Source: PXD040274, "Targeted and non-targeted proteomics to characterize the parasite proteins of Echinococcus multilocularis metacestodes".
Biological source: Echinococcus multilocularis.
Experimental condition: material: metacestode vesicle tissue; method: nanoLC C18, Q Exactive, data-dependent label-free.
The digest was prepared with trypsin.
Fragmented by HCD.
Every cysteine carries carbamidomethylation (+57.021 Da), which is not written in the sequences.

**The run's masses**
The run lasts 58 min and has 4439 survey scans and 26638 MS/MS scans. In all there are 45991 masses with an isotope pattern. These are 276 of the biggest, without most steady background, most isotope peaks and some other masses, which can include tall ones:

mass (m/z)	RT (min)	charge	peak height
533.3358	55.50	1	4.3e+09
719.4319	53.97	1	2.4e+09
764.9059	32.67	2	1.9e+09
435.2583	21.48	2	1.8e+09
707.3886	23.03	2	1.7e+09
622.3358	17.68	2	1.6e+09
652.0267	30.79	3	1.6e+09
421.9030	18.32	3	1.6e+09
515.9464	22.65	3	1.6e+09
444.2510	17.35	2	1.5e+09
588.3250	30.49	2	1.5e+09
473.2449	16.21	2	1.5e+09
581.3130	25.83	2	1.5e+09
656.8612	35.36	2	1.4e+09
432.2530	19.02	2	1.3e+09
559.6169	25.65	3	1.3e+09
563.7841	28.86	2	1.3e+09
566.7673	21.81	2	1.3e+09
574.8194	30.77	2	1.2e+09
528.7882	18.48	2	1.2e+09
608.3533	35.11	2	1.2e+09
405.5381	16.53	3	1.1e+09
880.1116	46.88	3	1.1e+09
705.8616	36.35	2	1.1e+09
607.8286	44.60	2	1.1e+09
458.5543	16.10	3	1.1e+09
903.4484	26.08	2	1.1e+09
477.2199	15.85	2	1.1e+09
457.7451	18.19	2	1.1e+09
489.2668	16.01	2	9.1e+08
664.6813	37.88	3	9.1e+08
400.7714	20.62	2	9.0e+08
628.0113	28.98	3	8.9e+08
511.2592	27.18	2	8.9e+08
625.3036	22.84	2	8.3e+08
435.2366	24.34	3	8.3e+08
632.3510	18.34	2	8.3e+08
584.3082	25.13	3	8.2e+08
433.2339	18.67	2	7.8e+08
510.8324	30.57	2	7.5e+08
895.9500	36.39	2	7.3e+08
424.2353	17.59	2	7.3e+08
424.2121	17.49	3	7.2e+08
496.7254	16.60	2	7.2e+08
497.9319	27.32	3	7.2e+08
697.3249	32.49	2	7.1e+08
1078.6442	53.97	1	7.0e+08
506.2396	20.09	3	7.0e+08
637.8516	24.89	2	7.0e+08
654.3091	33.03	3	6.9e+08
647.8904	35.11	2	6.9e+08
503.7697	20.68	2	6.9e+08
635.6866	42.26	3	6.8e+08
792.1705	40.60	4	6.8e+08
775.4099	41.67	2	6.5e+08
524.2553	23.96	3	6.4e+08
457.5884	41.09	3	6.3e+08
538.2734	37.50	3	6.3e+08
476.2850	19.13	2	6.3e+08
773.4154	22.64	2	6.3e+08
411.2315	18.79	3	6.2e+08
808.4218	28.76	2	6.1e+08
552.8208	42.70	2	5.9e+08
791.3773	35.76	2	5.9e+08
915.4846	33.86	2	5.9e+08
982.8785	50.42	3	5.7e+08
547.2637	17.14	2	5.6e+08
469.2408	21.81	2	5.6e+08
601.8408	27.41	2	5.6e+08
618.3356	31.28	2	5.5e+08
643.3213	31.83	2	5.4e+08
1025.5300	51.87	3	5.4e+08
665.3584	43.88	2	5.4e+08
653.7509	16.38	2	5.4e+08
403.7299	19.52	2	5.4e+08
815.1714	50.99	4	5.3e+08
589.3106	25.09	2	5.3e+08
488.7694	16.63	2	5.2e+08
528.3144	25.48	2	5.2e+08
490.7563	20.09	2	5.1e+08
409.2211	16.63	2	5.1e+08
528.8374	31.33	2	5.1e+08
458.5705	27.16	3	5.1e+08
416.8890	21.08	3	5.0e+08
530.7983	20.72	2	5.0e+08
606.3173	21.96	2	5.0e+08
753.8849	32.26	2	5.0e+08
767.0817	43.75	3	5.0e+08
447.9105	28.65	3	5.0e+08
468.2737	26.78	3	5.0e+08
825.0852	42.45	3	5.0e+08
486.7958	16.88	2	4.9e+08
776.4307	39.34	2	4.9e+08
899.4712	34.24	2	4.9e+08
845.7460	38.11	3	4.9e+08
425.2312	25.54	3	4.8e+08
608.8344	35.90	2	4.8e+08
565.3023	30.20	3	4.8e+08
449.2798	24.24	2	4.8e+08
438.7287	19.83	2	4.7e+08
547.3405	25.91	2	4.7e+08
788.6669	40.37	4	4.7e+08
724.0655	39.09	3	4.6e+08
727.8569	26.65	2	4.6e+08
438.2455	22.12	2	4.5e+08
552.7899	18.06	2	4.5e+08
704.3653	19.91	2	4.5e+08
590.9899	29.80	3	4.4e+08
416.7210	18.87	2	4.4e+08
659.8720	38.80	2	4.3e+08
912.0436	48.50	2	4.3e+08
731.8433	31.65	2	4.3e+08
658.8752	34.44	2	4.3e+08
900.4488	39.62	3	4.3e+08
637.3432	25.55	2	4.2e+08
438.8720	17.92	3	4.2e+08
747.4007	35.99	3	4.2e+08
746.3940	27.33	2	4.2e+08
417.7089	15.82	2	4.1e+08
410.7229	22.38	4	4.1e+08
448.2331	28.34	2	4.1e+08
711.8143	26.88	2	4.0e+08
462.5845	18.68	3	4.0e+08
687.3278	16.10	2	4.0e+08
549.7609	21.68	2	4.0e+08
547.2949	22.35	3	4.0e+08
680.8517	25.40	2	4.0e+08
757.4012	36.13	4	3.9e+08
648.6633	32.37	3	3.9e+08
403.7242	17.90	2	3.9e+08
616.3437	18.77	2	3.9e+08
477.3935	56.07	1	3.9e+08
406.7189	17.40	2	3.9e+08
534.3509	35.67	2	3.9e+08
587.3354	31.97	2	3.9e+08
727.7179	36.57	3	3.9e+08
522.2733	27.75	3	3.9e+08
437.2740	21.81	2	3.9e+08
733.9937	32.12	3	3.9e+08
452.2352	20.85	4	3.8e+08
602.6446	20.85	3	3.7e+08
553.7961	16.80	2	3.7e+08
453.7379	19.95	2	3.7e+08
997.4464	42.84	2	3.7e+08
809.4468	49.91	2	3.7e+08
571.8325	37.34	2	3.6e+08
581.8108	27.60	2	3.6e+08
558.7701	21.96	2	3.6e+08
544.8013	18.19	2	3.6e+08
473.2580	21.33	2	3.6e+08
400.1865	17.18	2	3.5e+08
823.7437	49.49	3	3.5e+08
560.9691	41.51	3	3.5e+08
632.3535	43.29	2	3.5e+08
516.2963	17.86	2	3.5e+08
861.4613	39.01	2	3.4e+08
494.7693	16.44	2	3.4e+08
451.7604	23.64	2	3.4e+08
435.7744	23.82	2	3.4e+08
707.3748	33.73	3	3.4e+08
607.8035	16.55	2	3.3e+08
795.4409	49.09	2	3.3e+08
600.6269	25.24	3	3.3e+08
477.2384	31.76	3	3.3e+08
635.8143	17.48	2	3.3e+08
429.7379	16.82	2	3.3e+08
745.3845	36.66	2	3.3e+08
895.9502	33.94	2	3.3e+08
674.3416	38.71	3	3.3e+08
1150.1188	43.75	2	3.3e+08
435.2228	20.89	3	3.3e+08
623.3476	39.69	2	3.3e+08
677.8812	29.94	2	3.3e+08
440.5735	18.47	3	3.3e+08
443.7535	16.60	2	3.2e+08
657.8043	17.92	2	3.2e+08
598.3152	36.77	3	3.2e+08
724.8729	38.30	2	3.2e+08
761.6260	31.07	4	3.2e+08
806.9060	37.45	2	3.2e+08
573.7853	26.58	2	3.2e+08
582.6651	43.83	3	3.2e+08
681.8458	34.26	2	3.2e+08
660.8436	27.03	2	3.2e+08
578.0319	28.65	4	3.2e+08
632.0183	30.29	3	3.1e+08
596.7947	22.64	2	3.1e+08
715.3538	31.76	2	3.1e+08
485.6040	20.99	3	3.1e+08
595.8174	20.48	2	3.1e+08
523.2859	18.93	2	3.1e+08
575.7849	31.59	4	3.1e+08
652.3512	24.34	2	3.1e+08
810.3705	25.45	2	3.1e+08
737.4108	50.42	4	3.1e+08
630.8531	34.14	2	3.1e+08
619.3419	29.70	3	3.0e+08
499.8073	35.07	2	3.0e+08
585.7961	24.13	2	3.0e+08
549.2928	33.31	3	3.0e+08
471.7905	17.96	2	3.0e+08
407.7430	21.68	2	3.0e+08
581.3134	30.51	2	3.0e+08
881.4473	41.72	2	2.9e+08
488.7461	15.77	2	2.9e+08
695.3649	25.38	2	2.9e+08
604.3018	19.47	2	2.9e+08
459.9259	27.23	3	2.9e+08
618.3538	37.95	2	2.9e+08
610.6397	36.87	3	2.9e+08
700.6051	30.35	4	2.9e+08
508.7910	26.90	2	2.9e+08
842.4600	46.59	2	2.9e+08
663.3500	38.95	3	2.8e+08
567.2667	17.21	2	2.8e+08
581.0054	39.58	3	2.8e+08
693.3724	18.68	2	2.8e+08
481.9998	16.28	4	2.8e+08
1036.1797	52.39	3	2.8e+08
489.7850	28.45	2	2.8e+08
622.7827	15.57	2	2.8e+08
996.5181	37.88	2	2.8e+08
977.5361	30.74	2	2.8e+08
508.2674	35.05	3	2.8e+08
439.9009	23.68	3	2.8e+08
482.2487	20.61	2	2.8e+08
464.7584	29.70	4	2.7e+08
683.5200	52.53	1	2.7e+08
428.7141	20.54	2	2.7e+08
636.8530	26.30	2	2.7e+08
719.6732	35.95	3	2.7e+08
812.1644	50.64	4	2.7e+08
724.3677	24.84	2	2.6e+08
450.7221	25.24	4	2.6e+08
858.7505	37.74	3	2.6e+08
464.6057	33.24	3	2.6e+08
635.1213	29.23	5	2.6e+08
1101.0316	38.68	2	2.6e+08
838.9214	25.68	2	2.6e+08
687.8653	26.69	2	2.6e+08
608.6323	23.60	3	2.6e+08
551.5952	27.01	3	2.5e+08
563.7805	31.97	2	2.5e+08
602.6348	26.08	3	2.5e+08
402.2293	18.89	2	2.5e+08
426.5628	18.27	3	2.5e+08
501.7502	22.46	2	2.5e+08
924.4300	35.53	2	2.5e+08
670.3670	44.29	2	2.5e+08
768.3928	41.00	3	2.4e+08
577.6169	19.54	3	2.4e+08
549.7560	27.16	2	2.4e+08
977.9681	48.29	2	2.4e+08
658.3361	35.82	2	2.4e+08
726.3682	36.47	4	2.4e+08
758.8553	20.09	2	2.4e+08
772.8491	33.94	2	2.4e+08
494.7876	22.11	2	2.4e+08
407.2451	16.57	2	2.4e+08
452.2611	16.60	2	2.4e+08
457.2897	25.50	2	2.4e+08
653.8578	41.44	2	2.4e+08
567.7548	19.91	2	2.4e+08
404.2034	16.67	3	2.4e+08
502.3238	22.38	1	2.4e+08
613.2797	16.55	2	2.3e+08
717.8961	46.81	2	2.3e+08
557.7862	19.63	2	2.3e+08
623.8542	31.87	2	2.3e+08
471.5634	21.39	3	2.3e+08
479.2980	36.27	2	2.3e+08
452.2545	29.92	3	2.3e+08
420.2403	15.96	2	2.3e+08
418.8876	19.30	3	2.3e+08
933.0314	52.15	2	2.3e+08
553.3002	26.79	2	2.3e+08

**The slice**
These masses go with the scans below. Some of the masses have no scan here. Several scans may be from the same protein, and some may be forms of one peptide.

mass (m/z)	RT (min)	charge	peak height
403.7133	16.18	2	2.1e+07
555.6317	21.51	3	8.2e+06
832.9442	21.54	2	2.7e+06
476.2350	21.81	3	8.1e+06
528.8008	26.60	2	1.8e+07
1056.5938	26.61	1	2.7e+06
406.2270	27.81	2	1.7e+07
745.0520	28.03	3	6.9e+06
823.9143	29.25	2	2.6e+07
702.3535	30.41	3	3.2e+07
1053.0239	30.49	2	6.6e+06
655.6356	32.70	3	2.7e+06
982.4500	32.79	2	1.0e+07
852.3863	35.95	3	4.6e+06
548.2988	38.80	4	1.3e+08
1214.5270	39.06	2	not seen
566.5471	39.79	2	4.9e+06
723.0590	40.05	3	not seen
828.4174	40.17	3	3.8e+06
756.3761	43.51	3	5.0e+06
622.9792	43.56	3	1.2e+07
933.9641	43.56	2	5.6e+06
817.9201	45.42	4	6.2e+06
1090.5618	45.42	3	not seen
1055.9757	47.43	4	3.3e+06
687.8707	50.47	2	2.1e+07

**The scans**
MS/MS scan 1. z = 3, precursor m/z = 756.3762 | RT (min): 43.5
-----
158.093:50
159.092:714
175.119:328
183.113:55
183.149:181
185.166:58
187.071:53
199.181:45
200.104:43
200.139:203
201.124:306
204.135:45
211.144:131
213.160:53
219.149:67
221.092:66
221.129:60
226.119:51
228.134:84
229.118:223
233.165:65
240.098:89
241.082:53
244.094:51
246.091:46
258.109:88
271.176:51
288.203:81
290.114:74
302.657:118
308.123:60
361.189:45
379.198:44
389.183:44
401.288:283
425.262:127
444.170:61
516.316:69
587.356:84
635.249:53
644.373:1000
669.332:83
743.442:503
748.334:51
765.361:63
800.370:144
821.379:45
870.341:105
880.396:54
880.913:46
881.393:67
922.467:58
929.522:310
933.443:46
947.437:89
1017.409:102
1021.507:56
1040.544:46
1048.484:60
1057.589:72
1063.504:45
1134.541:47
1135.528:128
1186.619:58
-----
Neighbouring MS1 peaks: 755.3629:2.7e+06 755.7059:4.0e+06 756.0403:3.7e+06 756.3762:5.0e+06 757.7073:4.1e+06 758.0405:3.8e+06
First choice: YGSVMNIDAQEQWVGADLLR with an M+2 precursor
Assignment confidence: 99%
Peak assignments: 158.093 is y1-NH3+, 159.092 is immonium W, 175.119 is y1+, 187.071 is int. DA, 200.104 is int. AQ, 200.139 is int. NI-CO, 201.124 is int. ID-CO, 221.092 is b2+, 228.134 is int. NI, 229.118 is int. ID, 240.098 is int. QE-H2O, 244.094 is int. GAD, 246.091 is int. MN, 258.109 is int. QE, 271.176 is y2-NH3+, 288.203 is y2+, 290.114 is b3-H2O+, 308.123 is b3+, 389.183 is b4-H2O+, 401.288 is y3+, 444.170 is int. DAQE, 516.316 is y4+, 587.356 is y5+, 635.249 is b6-NH3+, 644.373 is y6+, 743.442 is y7+, 748.334 is b7-NH3+, 765.361 is b7+, 880.396 is b8+, 881.393 is b8+ isotope, 929.522 is y8+, 1040.544 is y9-NH3+, 1057.589 is y9+, 1186.619 is y10+

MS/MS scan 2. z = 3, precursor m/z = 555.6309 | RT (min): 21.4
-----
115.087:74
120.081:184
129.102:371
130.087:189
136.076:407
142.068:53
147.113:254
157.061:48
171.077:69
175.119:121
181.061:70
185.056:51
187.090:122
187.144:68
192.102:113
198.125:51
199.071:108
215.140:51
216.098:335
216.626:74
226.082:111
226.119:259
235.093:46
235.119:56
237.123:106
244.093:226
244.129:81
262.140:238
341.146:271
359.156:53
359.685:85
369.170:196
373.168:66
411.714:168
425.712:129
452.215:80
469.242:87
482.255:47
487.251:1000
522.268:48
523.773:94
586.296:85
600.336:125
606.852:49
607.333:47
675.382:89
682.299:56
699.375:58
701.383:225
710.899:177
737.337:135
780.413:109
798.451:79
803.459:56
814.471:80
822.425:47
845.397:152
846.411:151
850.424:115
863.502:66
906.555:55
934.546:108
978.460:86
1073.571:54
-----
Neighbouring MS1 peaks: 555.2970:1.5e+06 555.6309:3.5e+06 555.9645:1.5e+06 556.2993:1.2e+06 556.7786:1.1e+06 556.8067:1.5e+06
First choice: NEAHREIITLPQDK with an M+1 precursor
Assignment confidence: 99%
Peak assignments: 129.102 is y1-H2O+, 130.087 is y1-NH3+, 147.113 is y1+, 187.090 is y3-NH3++, 187.144 is int. IT-CO, 198.125 is int. PQ-CO, 215.140 is int. IT, 216.098 is a2+, 226.082 is b2-H2O+, 226.119 is int. PQ, 244.093 is b2+, 244.129 is y4++, 262.140 is y2+, 341.146 is int. PQD, 369.170 is b6++, 373.168 is y3-NH3+, 425.712 is b7++, 469.242 is y4-H2O+, 482.255 is b8++, 487.251 is y4+, 523.773 is b9-H2O++, 600.336 is y5+, 606.852 is y10++, 675.382 is y11++, 701.383 is y6+, 710.899 is y12++, 737.337 is b6+, 814.471 is y7+, 822.425 is a7+, 850.424 is b7+

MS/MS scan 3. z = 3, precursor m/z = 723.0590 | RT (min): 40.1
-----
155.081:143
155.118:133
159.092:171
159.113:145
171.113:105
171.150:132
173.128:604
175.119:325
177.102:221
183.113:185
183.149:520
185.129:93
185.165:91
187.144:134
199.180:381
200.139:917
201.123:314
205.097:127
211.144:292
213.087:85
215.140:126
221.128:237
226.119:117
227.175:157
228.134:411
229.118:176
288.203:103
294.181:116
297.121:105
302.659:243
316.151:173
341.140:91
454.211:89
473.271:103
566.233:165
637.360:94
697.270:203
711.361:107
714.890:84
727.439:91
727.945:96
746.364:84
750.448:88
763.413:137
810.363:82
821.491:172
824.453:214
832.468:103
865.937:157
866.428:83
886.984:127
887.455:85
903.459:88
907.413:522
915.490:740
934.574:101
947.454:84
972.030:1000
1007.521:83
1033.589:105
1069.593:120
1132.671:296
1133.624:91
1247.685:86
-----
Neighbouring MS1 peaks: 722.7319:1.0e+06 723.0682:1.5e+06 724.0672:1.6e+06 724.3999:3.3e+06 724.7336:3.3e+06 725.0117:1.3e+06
First choice: IIPIPQDKELLPLMSSCGR
Assignment confidence: 90%
Peak assignments: 175.119 is y1+, 199.180 is a2+, 227.175 is b2+, 454.211 is y8++, 566.233 is y5+, 697.270 is y6+, 727.439 is b13-NH3++, 727.945 is b13-NH3++ isotope, 810.363 is y7+, 865.937 is y15++, 907.413 is y8+

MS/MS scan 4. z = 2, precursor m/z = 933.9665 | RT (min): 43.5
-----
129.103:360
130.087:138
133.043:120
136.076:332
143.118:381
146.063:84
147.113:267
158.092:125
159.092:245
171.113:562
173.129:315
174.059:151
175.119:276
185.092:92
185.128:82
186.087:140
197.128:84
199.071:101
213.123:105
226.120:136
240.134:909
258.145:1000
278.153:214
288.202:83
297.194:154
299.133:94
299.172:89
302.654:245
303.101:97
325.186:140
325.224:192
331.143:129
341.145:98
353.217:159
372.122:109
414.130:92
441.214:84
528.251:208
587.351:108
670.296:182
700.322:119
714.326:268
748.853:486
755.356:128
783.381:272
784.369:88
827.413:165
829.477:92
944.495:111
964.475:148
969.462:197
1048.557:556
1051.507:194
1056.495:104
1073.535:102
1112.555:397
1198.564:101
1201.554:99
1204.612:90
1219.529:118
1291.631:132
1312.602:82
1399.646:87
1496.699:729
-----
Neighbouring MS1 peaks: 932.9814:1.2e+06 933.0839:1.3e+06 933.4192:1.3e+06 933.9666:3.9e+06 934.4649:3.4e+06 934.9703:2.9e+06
First choice: GLSIPSNFSHLWSYMK
Assignment confidence: 99%
Peak assignments: 129.103 is y1-H2O+, 130.087 is y1-NH3+, 136.076 is immonium Y, 143.118 is a2+, 147.113 is y1+, 159.092 is immonium W, 171.113 is b2+, 185.092 is int. PS, 240.134 is b3-H2O+, 258.145 is b3+, 278.153 is y2+, 299.133 is int. PSN, 353.217 is b4-H2O+, 441.214 is y3+, 528.251 is y4+, 670.296 is int. PSNFSH, 700.322 is y11++, 714.326 is y5+, 748.853 is y12++, 827.413 is y6+, 964.475 is y7+, 1051.507 is y8+, 1198.564 is y9+, 1312.602 is y10+, 1399.646 is y11+, 1496.699 is y12+

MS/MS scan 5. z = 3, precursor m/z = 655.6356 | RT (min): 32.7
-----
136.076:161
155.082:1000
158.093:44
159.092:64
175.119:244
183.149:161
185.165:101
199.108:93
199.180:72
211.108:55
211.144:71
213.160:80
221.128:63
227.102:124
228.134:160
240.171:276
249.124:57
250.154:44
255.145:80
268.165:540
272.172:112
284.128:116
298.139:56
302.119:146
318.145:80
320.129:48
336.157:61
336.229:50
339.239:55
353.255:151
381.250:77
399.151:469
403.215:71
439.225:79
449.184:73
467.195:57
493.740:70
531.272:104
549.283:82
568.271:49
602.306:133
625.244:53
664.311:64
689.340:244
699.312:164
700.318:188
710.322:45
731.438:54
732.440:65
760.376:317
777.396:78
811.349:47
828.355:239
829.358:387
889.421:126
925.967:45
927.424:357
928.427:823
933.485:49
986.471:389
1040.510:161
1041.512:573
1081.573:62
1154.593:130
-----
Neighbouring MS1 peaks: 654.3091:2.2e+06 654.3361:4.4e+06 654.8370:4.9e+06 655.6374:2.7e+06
First choice: MSTFIPGEDPEASAQMPR with an M+1 precursor
Assignment confidence: 99%
Peak assignments: 158.093 is y1-NH3+, 175.119 is y1+, 255.145 is y2-NH3+, 268.165 is int. IPG, 272.172 is y2+, 298.139 is int. PEA, 302.119 is b3-H2O+, 318.145 is int. STF-H2O, 320.129 is b3+, 336.157 is int. STF, 399.151 is int. PGED, 403.215 is y3+, 449.184 is b4-H2O+, 467.195 is b4+, 493.740 is y9++, 531.272 is y4+, 602.306 is y5+, 625.244 is int. PGEDPE, 689.340 is y6+, 760.376 is y7+, 889.421 is y8+, 986.471 is y9+

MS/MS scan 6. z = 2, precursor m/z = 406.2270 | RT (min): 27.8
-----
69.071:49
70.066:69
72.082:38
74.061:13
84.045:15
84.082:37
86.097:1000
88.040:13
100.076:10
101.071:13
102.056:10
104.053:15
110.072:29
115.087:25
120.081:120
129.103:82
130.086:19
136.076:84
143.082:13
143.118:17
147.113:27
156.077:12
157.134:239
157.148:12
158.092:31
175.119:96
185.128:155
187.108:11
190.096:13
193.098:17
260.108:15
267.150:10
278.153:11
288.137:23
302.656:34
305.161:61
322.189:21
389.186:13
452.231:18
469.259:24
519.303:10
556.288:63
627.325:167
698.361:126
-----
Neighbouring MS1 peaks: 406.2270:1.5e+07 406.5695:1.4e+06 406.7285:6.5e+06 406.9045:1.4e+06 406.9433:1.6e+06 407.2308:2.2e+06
First choice: IAASFFR
Assignment confidence: 99%
Peak assignments: 86.097 is immonium L/I, 115.087 is int. AA-CO, 120.081 is immonium F, 143.082 is int. AA, 157.134 is a2+, 158.092 is y1-NH3+, 175.119 is y1+, 185.128 is b2+, 305.161 is y2-NH3+, 322.189 is y2+, 452.231 is y3-NH3+, 469.259 is y3+, 556.288 is y4+, 627.325 is y5+, 698.361 is y6+

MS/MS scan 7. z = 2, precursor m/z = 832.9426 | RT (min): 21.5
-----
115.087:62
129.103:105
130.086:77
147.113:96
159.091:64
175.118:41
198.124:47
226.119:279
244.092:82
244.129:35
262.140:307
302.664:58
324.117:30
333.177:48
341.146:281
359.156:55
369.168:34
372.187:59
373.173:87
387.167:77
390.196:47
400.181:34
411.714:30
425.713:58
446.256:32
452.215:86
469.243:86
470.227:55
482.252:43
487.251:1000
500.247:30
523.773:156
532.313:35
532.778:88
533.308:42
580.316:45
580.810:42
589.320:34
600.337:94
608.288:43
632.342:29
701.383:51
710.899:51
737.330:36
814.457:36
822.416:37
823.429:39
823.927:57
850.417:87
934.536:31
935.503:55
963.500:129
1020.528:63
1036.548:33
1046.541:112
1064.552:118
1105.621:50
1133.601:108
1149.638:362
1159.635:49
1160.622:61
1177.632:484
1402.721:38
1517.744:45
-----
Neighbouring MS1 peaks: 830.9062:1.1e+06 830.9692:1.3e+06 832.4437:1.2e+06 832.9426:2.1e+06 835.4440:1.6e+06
First choice: NEAHREIITLPQDK with an M+1 precursor
Assignment confidence: 99%
Peak assignments: 129.103 is y1-H2O+, 130.086 is y1-NH3+, 147.113 is y1+, 198.124 is int. PQ-CO, 226.119 is int. PQ, 244.092 is b2+, 244.129 is y2-H2O+, 262.140 is y2+, 341.146 is int. PQD, 372.187 is y3-H2O+, 373.173 is y3-NH3+, 390.196 is y3+, 425.713 is b7++, 469.243 is y4-H2O+, 470.227 is y4-NH3+, 482.252 is b8++, 487.251 is y4+, 523.773 is b9-H2O++, 532.778 is b9++, 580.316 is b10-H2O++, 580.810 is b10-NH3++, 589.320 is b10++, 600.337 is y5+, 608.288 is b5+, 701.383 is y6+, 710.899 is y12++, 737.330 is b6+, 814.457 is y7+, 822.416 is a7+, 823.429 is precursor-H2O++, 823.927 is precursor-NH3++, 850.417 is b7+, 935.503 is a8+, 963.500 is b8+, 1036.548 is a9+, 1046.541 is b9-H2O+, 1064.552 is b9+, 1149.638 is a10+, 1177.632 is b10+

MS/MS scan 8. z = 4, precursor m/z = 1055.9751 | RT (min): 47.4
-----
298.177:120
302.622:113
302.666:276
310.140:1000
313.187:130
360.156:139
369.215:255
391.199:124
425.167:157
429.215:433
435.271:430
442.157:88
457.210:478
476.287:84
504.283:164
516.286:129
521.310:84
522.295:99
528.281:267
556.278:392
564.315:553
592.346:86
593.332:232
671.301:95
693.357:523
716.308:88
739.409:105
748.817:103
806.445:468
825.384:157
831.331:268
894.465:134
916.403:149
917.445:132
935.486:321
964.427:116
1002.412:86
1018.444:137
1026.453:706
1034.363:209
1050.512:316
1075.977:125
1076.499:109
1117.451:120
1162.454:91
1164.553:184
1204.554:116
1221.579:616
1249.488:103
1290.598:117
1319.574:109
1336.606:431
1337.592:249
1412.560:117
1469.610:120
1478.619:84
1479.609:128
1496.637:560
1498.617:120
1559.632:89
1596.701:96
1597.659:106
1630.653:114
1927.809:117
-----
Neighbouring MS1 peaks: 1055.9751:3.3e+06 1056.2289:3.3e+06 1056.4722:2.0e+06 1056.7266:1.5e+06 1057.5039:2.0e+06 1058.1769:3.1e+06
First choice: QLPSIAFYSKPNDDENAYDPPDFVCDGNDELEEFLR with an M+1 precursor
Assignment confidence: 85%
Peak assignments: 298.177 is int. LPS, 310.140 is int. DPP, 313.187 is int. SKP, 360.156 is int. PDF, 369.215 is int. PSIA, 425.167 is int. DPPD, 435.271 is y3+, 442.157 is int. PNDD, 457.210 is int. PPDF, 516.286 is int. PSIAF, 521.310 is b5-H2O+, 522.295 is b5-NH3+, 556.278 is int. PPDFV, 564.315 is y4+, 592.346 is b6-H2O+, 593.332 is b6-NH3+, 693.357 is y5+, 716.308 is int. PPDFVC, 739.409 is b7-H2O+, 748.817 is y12++, 806.445 is y6+, 935.486 is y7+, 1026.453 is y17++, 1050.512 is y8+, 1075.977 is b19-H2O++, 1164.553 is y9+, 1204.554 is y10-NH3+, 1221.579 is y10+, 1319.574 is y11-NH3+, 1336.606 is y11+, 1478.619 is y12-H2O+, 1479.609 is y12-NH3+, 1496.637 is y12+

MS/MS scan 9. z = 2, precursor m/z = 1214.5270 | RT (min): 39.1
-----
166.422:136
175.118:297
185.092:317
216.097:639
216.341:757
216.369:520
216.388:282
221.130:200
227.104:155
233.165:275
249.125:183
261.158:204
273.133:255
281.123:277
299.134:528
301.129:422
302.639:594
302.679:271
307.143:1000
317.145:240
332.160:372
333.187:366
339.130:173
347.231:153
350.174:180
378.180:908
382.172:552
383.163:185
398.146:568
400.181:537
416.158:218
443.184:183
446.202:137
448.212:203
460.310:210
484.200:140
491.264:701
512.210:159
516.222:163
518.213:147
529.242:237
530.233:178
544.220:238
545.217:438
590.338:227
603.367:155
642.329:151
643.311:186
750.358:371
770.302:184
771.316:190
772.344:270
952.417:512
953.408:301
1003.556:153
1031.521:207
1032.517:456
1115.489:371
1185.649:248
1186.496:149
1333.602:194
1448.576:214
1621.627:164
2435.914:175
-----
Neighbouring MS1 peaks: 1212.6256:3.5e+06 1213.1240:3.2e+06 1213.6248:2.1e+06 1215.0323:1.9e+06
First choice: TNTTFLEGDDFAYSDCVLACK with an M+1 precursor
Assignment confidence: 99%
Peak assignments: 216.097 is b2+, 299.134 is b3-H2O+, 307.143 is y2+, 317.145 is b3+, 378.180 is y3+, 400.181 is b4-H2O+, 491.264 is y4+, 590.338 is y5+, 750.358 is y6+, 952.417 is y8+, 1115.489 is y9+, 1333.602 is y11+

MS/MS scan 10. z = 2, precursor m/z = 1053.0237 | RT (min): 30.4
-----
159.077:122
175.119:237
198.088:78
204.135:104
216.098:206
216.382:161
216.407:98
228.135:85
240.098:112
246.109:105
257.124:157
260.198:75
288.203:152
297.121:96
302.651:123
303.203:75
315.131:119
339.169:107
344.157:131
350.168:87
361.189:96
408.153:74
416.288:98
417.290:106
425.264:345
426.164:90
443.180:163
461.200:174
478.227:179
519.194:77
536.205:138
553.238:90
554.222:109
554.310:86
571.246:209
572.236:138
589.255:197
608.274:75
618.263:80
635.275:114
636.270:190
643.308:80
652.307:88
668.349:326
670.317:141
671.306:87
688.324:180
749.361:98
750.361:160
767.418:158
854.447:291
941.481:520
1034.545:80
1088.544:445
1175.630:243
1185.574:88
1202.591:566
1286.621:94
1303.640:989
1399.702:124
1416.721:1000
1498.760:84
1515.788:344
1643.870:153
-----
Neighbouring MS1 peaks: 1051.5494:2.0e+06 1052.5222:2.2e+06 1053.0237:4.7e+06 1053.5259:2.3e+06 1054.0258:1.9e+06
First choice: TGSSQQVLTNFSSVNEHLR with an M+1 precursor
Assignment confidence: 99%
Peak assignments: 159.077 is b2+, 175.119 is y1+, 198.088 is int. SQ-H2O, 216.098 is int. SQ, 228.135 is int. QV, 246.109 is b3+, 257.124 is int. QQ, 288.203 is y2+, 315.131 is b4-H2O+, 344.157 is int. SQQ, 425.264 is y3+, 461.200 is b5+, 554.310 is y4+, 571.246 is b6-H2O+, 572.236 is b6-NH3+, 589.255 is b6+, 668.349 is y5+, 670.317 is b7-H2O+, 671.306 is b7-NH3+, 688.324 is b7+, 767.418 is y6+, 854.447 is y7+, 941.481 is y8+, 1088.544 is y9+, 1185.574 is y10-NH3+, 1202.591 is y10+, 1286.621 is y11-NH3+, 1303.640 is y11+, 1399.702 is y12-NH3+, 1416.721 is y12+, 1498.760 is y13-NH3+, 1515.788 is y13+, 1643.870 is y14+

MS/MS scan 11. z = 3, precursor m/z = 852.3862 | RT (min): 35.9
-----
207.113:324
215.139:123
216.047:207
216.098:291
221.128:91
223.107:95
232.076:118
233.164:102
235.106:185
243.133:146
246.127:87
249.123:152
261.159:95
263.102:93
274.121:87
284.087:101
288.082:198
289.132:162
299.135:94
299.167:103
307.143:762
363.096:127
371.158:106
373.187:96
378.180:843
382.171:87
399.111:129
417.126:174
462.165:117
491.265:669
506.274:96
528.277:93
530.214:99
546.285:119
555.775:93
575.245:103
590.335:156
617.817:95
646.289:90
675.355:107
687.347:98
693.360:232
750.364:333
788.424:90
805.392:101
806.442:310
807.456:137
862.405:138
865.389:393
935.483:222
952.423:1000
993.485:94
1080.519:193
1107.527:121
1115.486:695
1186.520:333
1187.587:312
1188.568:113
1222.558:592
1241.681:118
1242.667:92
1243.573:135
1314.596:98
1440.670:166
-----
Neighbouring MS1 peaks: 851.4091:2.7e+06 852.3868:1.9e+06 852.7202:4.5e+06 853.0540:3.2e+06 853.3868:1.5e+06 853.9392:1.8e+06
First choice: KTNTTFLEGDDFAYSDCVLACK
Assignment confidence: 99%
Peak assignments: 207.113 is int. AY-CO, 215.139 is int. LE-CO, 216.098 is int. TN, 221.128 is int. TF-CO, 232.076 is int. AC, 233.164 is int. FL-CO, 235.106 is int. AY, 243.133 is int. LE, 249.123 is int. TF, 261.159 is int. FL, 263.102 is int. DF, 288.082 is int. GDD, 289.132 is y2-H2O+, 307.143 is y2+, 363.096 is int. SDC, 373.187 is int. CVL, 378.180 is y3+, 417.126 is int. EGDD, 462.165 is int. SDCV, 491.265 is y4+, 528.277 is b5-H2O+, 546.285 is b5+, 590.335 is y5+, 693.360 is b6+, 750.364 is y6+, 788.424 is b7-H2O+, 806.442 is b7+, 865.389 is y7+, 935.483 is b8+, 952.423 is y8+, 1107.527 is b10+, 1115.486 is y9+, 1186.520 is y10+, 1222.558 is b11+, 1440.670 is b13+

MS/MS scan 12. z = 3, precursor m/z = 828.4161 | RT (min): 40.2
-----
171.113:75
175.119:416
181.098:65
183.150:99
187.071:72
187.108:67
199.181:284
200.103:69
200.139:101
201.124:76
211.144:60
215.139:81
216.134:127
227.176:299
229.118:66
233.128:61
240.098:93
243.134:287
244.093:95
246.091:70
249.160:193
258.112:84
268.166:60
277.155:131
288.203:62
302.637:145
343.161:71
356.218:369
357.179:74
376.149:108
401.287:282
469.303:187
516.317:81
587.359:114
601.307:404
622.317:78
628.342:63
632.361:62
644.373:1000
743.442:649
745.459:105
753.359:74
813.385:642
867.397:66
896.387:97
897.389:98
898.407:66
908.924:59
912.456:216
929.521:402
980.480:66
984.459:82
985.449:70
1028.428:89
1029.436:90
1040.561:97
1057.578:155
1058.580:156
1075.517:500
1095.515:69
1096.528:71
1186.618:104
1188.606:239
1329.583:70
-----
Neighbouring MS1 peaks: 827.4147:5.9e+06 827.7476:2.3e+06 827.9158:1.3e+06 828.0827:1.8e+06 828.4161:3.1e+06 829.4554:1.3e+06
First choice: SKYGSVMNIDAQEQWVGADLLR with an M+3 precursor
Assignment confidence: 99%
Peak assignments: 175.119 is y1+, 181.098 is b3-H2O++, 216.134 is b2+, 244.093 is int. GAD, 288.203 is y2+, 343.161 is int. NID, 357.179 is int. GADL, 401.287 is y3+, 516.317 is y4+, 622.317 is b6+, 644.373 is y6+, 743.442 is y7+, 753.359 is b7+, 867.397 is b8+, 929.521 is y8+, 980.480 is b9+, 1040.561 is y9-NH3+, 1057.578 is y9+, 1058.580 is y9+ isotope, 1095.515 is b10+, 1096.528 is b10+ isotope, 1186.618 is y10+

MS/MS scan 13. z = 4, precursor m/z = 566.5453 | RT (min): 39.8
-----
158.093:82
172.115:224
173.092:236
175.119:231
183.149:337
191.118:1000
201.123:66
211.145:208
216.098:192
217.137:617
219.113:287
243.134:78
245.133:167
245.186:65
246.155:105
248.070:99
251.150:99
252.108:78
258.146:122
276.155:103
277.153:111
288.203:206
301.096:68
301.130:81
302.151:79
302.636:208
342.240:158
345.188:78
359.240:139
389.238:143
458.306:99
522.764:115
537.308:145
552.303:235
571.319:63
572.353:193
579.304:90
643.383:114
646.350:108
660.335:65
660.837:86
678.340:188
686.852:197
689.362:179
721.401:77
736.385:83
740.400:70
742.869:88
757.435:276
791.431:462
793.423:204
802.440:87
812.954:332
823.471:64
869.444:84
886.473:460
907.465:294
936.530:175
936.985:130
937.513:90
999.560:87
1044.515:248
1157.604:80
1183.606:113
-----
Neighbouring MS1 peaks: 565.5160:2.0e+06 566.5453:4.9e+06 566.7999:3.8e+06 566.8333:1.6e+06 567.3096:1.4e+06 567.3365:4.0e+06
First choice: AFTASCPLDRDILLHYLEK with an M+1 precursor
Assignment confidence: 90%
Peak assignments: 191.118 is a2+, 219.113 is b2+, 258.146 is y2-H2O+, 276.155 is y2+, 302.151 is b3-H2O+, 345.188 is y5++, 389.238 is y3+, 552.303 is y4+, 689.362 is y5+, 802.440 is y6+, 812.954 is y13++

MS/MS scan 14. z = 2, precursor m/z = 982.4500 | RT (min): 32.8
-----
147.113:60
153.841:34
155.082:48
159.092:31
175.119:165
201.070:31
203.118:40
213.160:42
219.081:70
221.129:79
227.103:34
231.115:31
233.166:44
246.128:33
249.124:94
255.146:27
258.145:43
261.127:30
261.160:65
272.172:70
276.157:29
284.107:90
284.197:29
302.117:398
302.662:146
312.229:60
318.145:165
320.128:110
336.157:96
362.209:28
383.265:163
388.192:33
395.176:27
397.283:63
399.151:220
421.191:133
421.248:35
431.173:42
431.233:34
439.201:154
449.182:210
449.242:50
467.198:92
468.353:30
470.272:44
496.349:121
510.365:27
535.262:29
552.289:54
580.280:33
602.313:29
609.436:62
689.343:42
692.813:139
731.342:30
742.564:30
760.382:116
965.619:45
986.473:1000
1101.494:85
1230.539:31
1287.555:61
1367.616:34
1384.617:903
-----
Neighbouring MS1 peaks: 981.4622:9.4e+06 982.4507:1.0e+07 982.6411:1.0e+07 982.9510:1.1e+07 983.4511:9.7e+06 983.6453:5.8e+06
First choice: MSTFIPGEDPEASAQMPR
Assignment confidence: 99%
Peak assignments: 155.082 is int. PG, 175.119 is y1+, 201.070 is b2-H2O+, 219.081 is b2+, 221.129 is int. TF-CO, 227.103 is int. PE, 231.115 is int. TF-H2O, 233.166 is int. FI-CO, 249.124 is int. TF, 255.146 is y2-NH3+, 261.160 is int. FI, 272.172 is y2+, 302.117 is b3-H2O+, 318.145 is int. STF-H2O, 320.128 is b3+, 336.157 is int. STF, 362.209 is int. TFI, 399.151 is int. PGED, 439.201 is a4+, 449.182 is b4-H2O+, 449.242 is int. STFI, 467.198 is b4+, 552.289 is a5+, 580.280 is b5+, 602.313 is y5+, 689.343 is y6+, 692.813 is y13++, 760.382 is y7+, 986.473 is y9+, 1101.494 is y10+, 1230.539 is y11+, 1287.555 is y12+, 1384.617 is y13+

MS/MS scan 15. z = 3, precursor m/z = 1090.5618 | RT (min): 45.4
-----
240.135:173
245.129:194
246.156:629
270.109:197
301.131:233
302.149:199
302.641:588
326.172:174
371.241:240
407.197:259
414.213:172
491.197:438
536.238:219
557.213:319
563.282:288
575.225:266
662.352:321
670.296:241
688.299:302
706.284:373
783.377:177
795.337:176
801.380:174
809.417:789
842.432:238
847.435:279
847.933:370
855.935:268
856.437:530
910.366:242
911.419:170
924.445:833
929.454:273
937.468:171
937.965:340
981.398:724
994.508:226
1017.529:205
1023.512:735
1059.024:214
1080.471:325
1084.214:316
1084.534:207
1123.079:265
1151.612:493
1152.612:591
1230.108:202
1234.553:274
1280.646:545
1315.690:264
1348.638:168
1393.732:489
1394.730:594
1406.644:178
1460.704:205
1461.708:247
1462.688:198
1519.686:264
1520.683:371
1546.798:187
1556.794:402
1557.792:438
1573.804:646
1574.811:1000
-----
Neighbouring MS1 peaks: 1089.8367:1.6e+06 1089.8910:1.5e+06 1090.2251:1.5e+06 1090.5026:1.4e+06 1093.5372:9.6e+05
First choice: AFTASCPLDRDILLHYLEKVDFVSTEAR with an M+3 precursor
Assignment confidence: 99%
Peak assignments: 246.156 is y2+, 302.149 is b3-H2O+, 326.172 is int. PLD, 414.213 is int. LHY, 563.282 is y5+, 662.352 is y6+, 809.417 is y7+, 847.435 is y14++, 847.933 is y14++ isotope, 855.935 is b15++, 856.437 is b15++ isotope, 924.445 is y8+, 937.468 is b16++, 937.965 is b16++ isotope, 1023.512 is y9+, 1151.612 is y10+, 1152.612 is y19++, 1234.553 is b11+, 1280.646 is y11+, 1393.732 is y12+, 1394.730 is y12+ isotope, 1460.704 is b13+, 1461.708 is b13+ isotope, 1546.798 is b27++, 1556.794 is y13+, 1557.792 is y13+ isotope, 1573.804 is b14+, 1574.811 is b14+ isotope

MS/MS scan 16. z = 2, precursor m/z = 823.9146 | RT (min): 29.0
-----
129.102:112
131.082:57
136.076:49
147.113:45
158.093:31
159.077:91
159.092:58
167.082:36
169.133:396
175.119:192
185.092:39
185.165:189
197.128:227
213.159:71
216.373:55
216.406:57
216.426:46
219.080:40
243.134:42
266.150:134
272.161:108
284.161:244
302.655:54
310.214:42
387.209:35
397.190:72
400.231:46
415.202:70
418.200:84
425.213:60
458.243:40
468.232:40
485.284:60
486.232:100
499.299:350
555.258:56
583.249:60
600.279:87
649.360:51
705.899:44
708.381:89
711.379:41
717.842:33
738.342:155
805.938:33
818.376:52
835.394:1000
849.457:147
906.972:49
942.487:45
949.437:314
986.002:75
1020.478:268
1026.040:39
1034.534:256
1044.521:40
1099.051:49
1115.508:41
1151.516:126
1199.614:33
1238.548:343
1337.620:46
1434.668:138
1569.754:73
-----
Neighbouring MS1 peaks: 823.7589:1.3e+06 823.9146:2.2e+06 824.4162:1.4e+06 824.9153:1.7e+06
First choice: VIPVSMANPPSEYSR
Assignment confidence: 99%
Peak assignments: 136.076 is immonium Y, 158.093 is y1-NH3+, 167.082 is int. PS-H2O, 169.133 is int. PV-CO, 175.119 is y1+, 185.092 is int. PS, 185.165 is a2+, 197.128 is int. PV, 213.159 is b2+, 219.080 is int. SM, 266.150 is int. PVS-H2O, 284.161 is int. PVS, 310.214 is b3+, 415.202 is int. PVSM, 418.200 is y7++, 425.213 is y3+, 600.279 is int. PVSMAN, 717.842 is y13++, 738.342 is y6+, 818.376 is y7-NH3+, 835.394 is y7+, 949.437 is y8+, 1020.478 is y9+, 1151.516 is y10+, 1238.548 is y11+, 1337.620 is y12+, 1434.668 is y13+

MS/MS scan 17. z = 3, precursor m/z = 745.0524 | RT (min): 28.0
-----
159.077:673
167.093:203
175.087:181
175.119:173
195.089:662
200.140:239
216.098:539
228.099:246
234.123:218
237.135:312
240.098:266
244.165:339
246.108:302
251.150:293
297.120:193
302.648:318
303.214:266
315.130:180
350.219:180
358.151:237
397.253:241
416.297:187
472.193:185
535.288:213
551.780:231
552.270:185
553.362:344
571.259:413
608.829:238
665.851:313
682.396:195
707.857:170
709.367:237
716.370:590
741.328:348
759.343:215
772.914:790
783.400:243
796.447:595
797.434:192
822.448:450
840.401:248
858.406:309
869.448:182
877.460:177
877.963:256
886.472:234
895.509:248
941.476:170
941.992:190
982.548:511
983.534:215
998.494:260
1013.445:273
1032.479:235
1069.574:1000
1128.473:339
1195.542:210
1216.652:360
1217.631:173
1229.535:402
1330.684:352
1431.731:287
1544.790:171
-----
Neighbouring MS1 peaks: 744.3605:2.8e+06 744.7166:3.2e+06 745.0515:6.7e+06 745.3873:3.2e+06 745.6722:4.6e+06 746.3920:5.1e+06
First choice: TGSSQQVLTNFSSVNEHLRK with an M+1 precursor
Assignment confidence: 99%
Peak assignments: 159.077 is b2+, 200.140 is y3-NH3++, 216.098 is int. SQ, 228.099 is b3-H2O+, 246.108 is b3+, 251.150 is int. HL, 303.214 is y2+, 315.130 is b4-H2O+, 416.297 is y3+, 535.288 is y9++, 553.362 is y4+, 608.829 is y10++, 665.851 is y11++, 682.396 is y5+, 707.857 is y12-NH3++, 716.370 is y12++, 772.914 is y13++, 783.400 is b8-H2O+, 796.447 is y6+, 822.448 is y14++, 877.460 is y15-H2O++, 877.963 is y15-NH3++, 886.472 is y15++, 895.509 is y7+, 941.992 is y16-NH3++, 982.548 is y8+, 998.494 is b10-H2O+, 1069.574 is y9+, 1216.652 is y10+, 1330.684 is y11+, 1431.731 is y12+

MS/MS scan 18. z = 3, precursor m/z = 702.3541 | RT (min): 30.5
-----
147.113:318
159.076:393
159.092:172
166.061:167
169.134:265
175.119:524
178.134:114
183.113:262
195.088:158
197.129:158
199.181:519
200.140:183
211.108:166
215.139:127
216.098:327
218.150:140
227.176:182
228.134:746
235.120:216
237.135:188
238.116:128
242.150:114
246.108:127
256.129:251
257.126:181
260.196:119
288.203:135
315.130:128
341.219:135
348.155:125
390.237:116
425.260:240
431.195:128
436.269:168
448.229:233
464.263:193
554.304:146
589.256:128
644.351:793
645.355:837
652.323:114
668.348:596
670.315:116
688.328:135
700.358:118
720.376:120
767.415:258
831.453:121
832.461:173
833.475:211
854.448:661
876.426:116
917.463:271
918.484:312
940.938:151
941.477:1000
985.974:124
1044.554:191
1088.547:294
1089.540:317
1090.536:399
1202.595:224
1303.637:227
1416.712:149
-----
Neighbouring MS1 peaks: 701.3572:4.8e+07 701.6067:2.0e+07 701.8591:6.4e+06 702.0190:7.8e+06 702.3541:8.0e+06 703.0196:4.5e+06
First choice: TGSSQQVLTNFSSVNEHLR with an M+1 precursor
Assignment confidence: 99%
Peak assignments: 159.076 is b2+, 175.119 is y1+, 246.108 is b3+, 288.203 is y2+, 315.130 is b4-H2O+, 341.219 is int. QVL, 425.260 is y3+, 554.304 is y4+, 589.256 is b6+, 652.323 is y11++, 668.348 is y5+, 670.315 is b7-H2O+, 688.328 is b7+, 700.358 is y12-NH3++, 767.415 is y6+, 854.448 is y7+, 941.477 is y8+, 1088.547 is y9+, 1202.595 is y10+, 1303.637 is y11+, 1416.712 is y12+

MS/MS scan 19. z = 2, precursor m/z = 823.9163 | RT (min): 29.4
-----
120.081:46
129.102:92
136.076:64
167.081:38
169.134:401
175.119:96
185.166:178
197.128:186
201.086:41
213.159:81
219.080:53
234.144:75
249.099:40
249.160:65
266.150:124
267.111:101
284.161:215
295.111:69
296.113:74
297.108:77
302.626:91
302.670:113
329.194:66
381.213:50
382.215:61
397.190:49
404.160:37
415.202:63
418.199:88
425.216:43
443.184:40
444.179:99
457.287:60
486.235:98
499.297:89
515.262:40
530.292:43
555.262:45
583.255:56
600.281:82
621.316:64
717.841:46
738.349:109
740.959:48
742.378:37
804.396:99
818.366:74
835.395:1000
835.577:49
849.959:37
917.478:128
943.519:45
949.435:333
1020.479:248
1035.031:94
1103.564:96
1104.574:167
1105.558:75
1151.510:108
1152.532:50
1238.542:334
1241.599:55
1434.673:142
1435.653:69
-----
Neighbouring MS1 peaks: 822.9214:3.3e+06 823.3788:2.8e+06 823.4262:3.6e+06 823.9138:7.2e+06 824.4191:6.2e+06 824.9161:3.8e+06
Same precursor as scan 16 and at about the same time. Shared peaks include that scan's y7+, y7++, y8+, y9+, y10+, y11+, y13+ and y13++.
First choice: VIPVSMANPPSEYSR
Assignment confidence: 99%
Peak assignments: 136.076 is immonium Y, 169.134 is int. PV-CO, 175.119 is y1+, 185.166 is a2+, 197.128 is int. PV, 213.159 is b2+, 219.080 is int. SM, 266.150 is int. PVS-H2O, 284.161 is int. PVS, 404.160 is int. SMAN, 415.202 is int. PVSM, 418.199 is y7++, 425.216 is y3+, 486.235 is int. PVSMA, 600.281 is int. PVSMAN, 717.841 is y13++, 738.349 is y6+, 818.366 is y7-NH3+, 835.395 is y7+, 949.435 is y8+, 1020.479 is y9+, 1151.510 is y10+, 1238.542 is y11+, 1434.673 is y13+

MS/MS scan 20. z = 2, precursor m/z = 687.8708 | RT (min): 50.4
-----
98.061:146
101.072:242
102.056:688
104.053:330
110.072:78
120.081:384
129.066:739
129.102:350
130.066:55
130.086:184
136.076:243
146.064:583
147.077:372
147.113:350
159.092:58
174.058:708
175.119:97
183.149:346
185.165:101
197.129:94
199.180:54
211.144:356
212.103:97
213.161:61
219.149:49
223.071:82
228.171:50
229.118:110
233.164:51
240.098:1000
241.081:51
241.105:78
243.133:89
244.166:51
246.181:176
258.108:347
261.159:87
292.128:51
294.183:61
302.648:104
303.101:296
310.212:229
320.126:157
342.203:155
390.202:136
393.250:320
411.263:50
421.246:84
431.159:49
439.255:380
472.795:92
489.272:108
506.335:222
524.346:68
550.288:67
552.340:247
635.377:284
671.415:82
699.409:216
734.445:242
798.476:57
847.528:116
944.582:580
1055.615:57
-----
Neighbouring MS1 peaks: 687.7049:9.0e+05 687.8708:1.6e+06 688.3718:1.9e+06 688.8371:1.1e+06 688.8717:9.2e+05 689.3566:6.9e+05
First choice: [Acetyl]-MEQPLVELFVK
Assignment confidence: 99%
Peak assignments: 101.072 is immonium Q, 102.056 is immonium E, 104.053 is immonium M, 120.081 is immonium F, 129.102 is y1-H2O+, 130.086 is y1-NH3+, 146.064 is a1+, 147.113 is y1+, 174.058 is b1+, 228.171 is y2-H2O+, 246.181 is y2+, 303.101 is b2+, 310.212 is int. PLV, 342.203 is int. LVE, 390.202 is int. ELF, 393.250 is y3+, 431.159 is b3+, 439.255 is int. PLVE, 472.795 is y8++, 489.272 is int. VELF, 506.335 is y4+, 552.340 is int. PLVEL, 635.377 is y5+, 699.409 is int. PLVELF, 734.445 is y6+, 847.528 is y7+, 944.582 is y8+, 1055.615 is y9-NH3+

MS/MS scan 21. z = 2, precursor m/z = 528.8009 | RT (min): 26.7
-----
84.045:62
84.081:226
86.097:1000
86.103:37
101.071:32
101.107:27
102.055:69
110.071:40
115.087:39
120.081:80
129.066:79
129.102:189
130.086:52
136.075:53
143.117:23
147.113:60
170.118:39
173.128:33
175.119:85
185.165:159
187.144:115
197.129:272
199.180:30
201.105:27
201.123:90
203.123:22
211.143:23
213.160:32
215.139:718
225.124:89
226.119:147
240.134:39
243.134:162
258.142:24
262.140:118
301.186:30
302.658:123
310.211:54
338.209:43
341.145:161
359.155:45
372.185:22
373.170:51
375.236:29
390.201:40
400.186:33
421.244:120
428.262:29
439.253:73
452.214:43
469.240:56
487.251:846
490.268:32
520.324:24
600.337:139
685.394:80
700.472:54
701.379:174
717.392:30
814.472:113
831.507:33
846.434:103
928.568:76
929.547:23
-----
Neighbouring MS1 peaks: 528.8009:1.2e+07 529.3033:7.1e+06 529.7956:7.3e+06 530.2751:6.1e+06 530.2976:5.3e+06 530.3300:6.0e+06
First choice: EIITLPQDK
Assignment confidence: 99%
Peak assignments: 84.045 is immonium E-H2O, 84.081 is immonium K-NH3, 86.097 is immonium L/I, 101.071 is immonium Q, 101.107 is immonium K, 102.055 is a1+, 129.102 is y1-H2O+, 130.086 is y1-NH3+, 147.113 is y1+, 211.143 is int. LP, 215.139 is a2+, 225.124 is b2-H2O+, 226.119 is int. PQ, 243.134 is b2+, 262.140 is y2+, 338.209 is b3-H2O+, 341.145 is int. PQD, 372.185 is y3-H2O+, 373.170 is y3-NH3+, 390.201 is y3+, 439.253 is b4-H2O+, 469.240 is y4-H2O+, 487.251 is y4+, 600.337 is y5+, 701.379 is y6+, 814.472 is y7+

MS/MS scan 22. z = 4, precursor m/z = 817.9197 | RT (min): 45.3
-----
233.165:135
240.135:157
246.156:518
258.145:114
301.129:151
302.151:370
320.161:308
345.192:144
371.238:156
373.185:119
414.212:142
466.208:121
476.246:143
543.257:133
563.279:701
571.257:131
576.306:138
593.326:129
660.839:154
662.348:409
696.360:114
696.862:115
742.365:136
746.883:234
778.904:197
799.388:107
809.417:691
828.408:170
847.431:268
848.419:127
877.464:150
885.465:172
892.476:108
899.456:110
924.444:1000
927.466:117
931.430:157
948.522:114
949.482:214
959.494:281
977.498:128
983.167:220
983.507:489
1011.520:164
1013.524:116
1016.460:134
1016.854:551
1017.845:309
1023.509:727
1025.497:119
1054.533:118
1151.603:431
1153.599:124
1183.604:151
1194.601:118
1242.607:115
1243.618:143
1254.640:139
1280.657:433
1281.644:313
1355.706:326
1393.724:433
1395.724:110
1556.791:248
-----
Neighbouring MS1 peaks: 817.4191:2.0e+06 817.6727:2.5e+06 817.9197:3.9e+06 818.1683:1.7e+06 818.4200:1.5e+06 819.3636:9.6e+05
First choice: AFTASCPLDRDILLHYLEKVDFVSTEAR with an M+2 precursor
Assignment confidence: 99%
Peak assignments: 240.135 is int. EK-H2O, 246.156 is y2+, 258.145 is int. EK, 301.129 is int. HY, 302.151 is b3-H2O+, 320.161 is b3+, 373.185 is b4-H2O+, 414.212 is int. LHY, 476.246 is y4+, 543.257 is int. HYLE, 563.279 is y5+, 576.306 is y10++, 662.348 is y6+, 778.904 is y13++, 809.417 is y7+, 847.431 is y14++, 924.444 is y8+, 959.494 is y24+++, 983.167 is y25+++, 983.507 is y25+++ isotope, 1016.854 is y26+++, 1023.509 is y9+, 1151.603 is y10+, 1280.657 is y11+, 1393.724 is y12+, 1556.791 is y13+

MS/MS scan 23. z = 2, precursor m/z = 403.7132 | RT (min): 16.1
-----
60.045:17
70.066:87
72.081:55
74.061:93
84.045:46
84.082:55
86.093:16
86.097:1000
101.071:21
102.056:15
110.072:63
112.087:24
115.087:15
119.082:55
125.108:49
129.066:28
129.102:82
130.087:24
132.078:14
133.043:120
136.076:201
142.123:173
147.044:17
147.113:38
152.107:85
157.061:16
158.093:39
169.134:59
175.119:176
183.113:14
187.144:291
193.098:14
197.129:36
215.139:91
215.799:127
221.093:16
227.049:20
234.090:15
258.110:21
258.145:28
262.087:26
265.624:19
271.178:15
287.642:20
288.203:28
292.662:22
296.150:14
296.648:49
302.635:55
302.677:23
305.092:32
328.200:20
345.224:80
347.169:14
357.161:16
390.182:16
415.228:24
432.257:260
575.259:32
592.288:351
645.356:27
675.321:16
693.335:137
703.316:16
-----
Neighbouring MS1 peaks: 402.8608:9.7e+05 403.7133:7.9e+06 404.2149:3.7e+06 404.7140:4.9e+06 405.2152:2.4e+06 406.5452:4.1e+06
First choice: LTCSGLR
Assignment confidence: 99%
Peak assignments: 60.045 is immonium S, 74.061 is immonium T, 86.097 is immonium L/I, 112.087 is immonium R-NH3, 133.043 is immonium C(cam), 158.093 is y1-NH3+, 175.119 is y1+, 187.144 is a2+, 197.129 is b2-H2O+, 215.139 is b2+, 234.090 is int. TC-CO, 258.145 is int. SGL, 262.087 is int. TC, 271.178 is y2-NH3+, 287.642 is y5-H2O++, 288.203 is y2+, 296.648 is y5++, 305.092 is int. CSG, 328.200 is y3-NH3+, 345.224 is y3+, 347.169 is y6++, 357.161 is b3-H2O+, 415.228 is y4-NH3+, 432.257 is y4+, 575.259 is y5-NH3+, 592.288 is y5+, 675.321 is y6-H2O+, 693.335 is y6+

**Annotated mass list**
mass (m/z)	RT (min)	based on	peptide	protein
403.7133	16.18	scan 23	LTCSGLR	Chloride intracellular channel exc 4 (A0A087VYW9)
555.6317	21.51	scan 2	NEAHREIITLPQDK with an M+1 precursor	Chloride intracellular channel exc 4 (A0A087VYW9)
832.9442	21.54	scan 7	NEAHREIITLPQDK with an M+1 precursor	Chloride intracellular channel exc 4 (A0A087VYW9)
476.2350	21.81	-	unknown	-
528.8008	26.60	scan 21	EIITLPQDK	Chloride intracellular channel exc 4 (A0A087VYW9)
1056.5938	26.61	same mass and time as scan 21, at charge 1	EIITLPQDK	Chloride intracellular channel exc 4 (A0A087VYW9)
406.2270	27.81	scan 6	IAASFFR	Chloride intracellular channel exc 4 (A0A087VYW9)
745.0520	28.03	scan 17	TGSSQQVLTNFSSVNEHLRK with an M+1 precursor	Chloride intracellular channel exc 4 (A0A087VYW9)
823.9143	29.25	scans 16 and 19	VIPVSMANPPSEYSR	Chloride intracellular channel exc 4 (A0A087VYW9)
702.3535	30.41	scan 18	TGSSQQVLTNFSSVNEHLR with an M+1 precursor	Chloride intracellular channel exc 4 (A0A087VYW9)
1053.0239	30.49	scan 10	TGSSQQVLTNFSSVNEHLR with an M+1 precursor	Chloride intracellular channel exc 4 (A0A087VYW9)
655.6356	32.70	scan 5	MSTFIPGEDPEASAQMPR with an M+1 precursor	Chloride intracellular channel exc 4 (A0A087VYW9)
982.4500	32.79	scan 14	MSTFIPGEDPEASAQMPR	Chloride intracellular channel exc 4 (A0A087VYW9)
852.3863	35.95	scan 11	KTNTTFLEGDDFAYSDCVLACK	Chloride intracellular channel exc 4 (A0A087VYW9)
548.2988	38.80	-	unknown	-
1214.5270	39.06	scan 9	TNTTFLEGDDFAYSDCVLACK with an M+1 precursor	Chloride intracellular channel exc 4 (A0A087VYW9)
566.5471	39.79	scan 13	AFTASCPLDRDILLHYLEK with an M+1 precursor	Chloride intracellular channel exc 4 (A0A087VYW9)
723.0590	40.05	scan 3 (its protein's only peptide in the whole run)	IIPIPQDKELLPLMSSCGR	Williams Beuren syndrome chromosomal region 16 (A0A068YEP1) (rests on one peptide)
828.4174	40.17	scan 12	SKYGSVMNIDAQEQWVGADLLR with an M+3 precursor	Chloride intracellular channel exc 4 (A0A087VYW9)
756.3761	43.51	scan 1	YGSVMNIDAQEQWVGADLLR with an M+2 precursor	Chloride intracellular channel exc 4 (A0A087VYW9)
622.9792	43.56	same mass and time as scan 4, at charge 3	GLSIPSNFSHLWSYMK	Chloride intracellular channel exc 4 (A0A087VYW9)
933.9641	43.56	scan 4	GLSIPSNFSHLWSYMK	Chloride intracellular channel exc 4 (A0A087VYW9)
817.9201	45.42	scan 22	AFTASCPLDRDILLHYLEKVDFVSTEAR with an M+2 precursor	Chloride intracellular channel exc 4 (A0A087VYW9)
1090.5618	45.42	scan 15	AFTASCPLDRDILLHYLEKVDFVSTEAR with an M+3 precursor	Chloride intracellular channel exc 4 (A0A087VYW9)
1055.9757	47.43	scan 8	QLPSIAFYSKPNDDENAYDPPDFVCDGNDELEEFLR with an M+1 precursor	Chloride intracellular channel exc 4 (A0A087VYW9)
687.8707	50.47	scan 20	[Acetyl]-MEQPLVELFVK	Chloride intracellular channel exc 4 (A0A087VYW9)

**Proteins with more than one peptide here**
- Scans 1, 2, 4, 5, 6, 7, 8, 9, 10, 11, 12, 13, 14, 15, 16, 17, 18, 19, 20, 21, 22 and 23: 17 peptides of Chloride intracellular channel exc 4 (EmuJ_000110300, A0A087VYW9). These scans cover residues 1-11, 46-60, 66-123, 131-171, 177-199 and 206-272 of its 300 residues.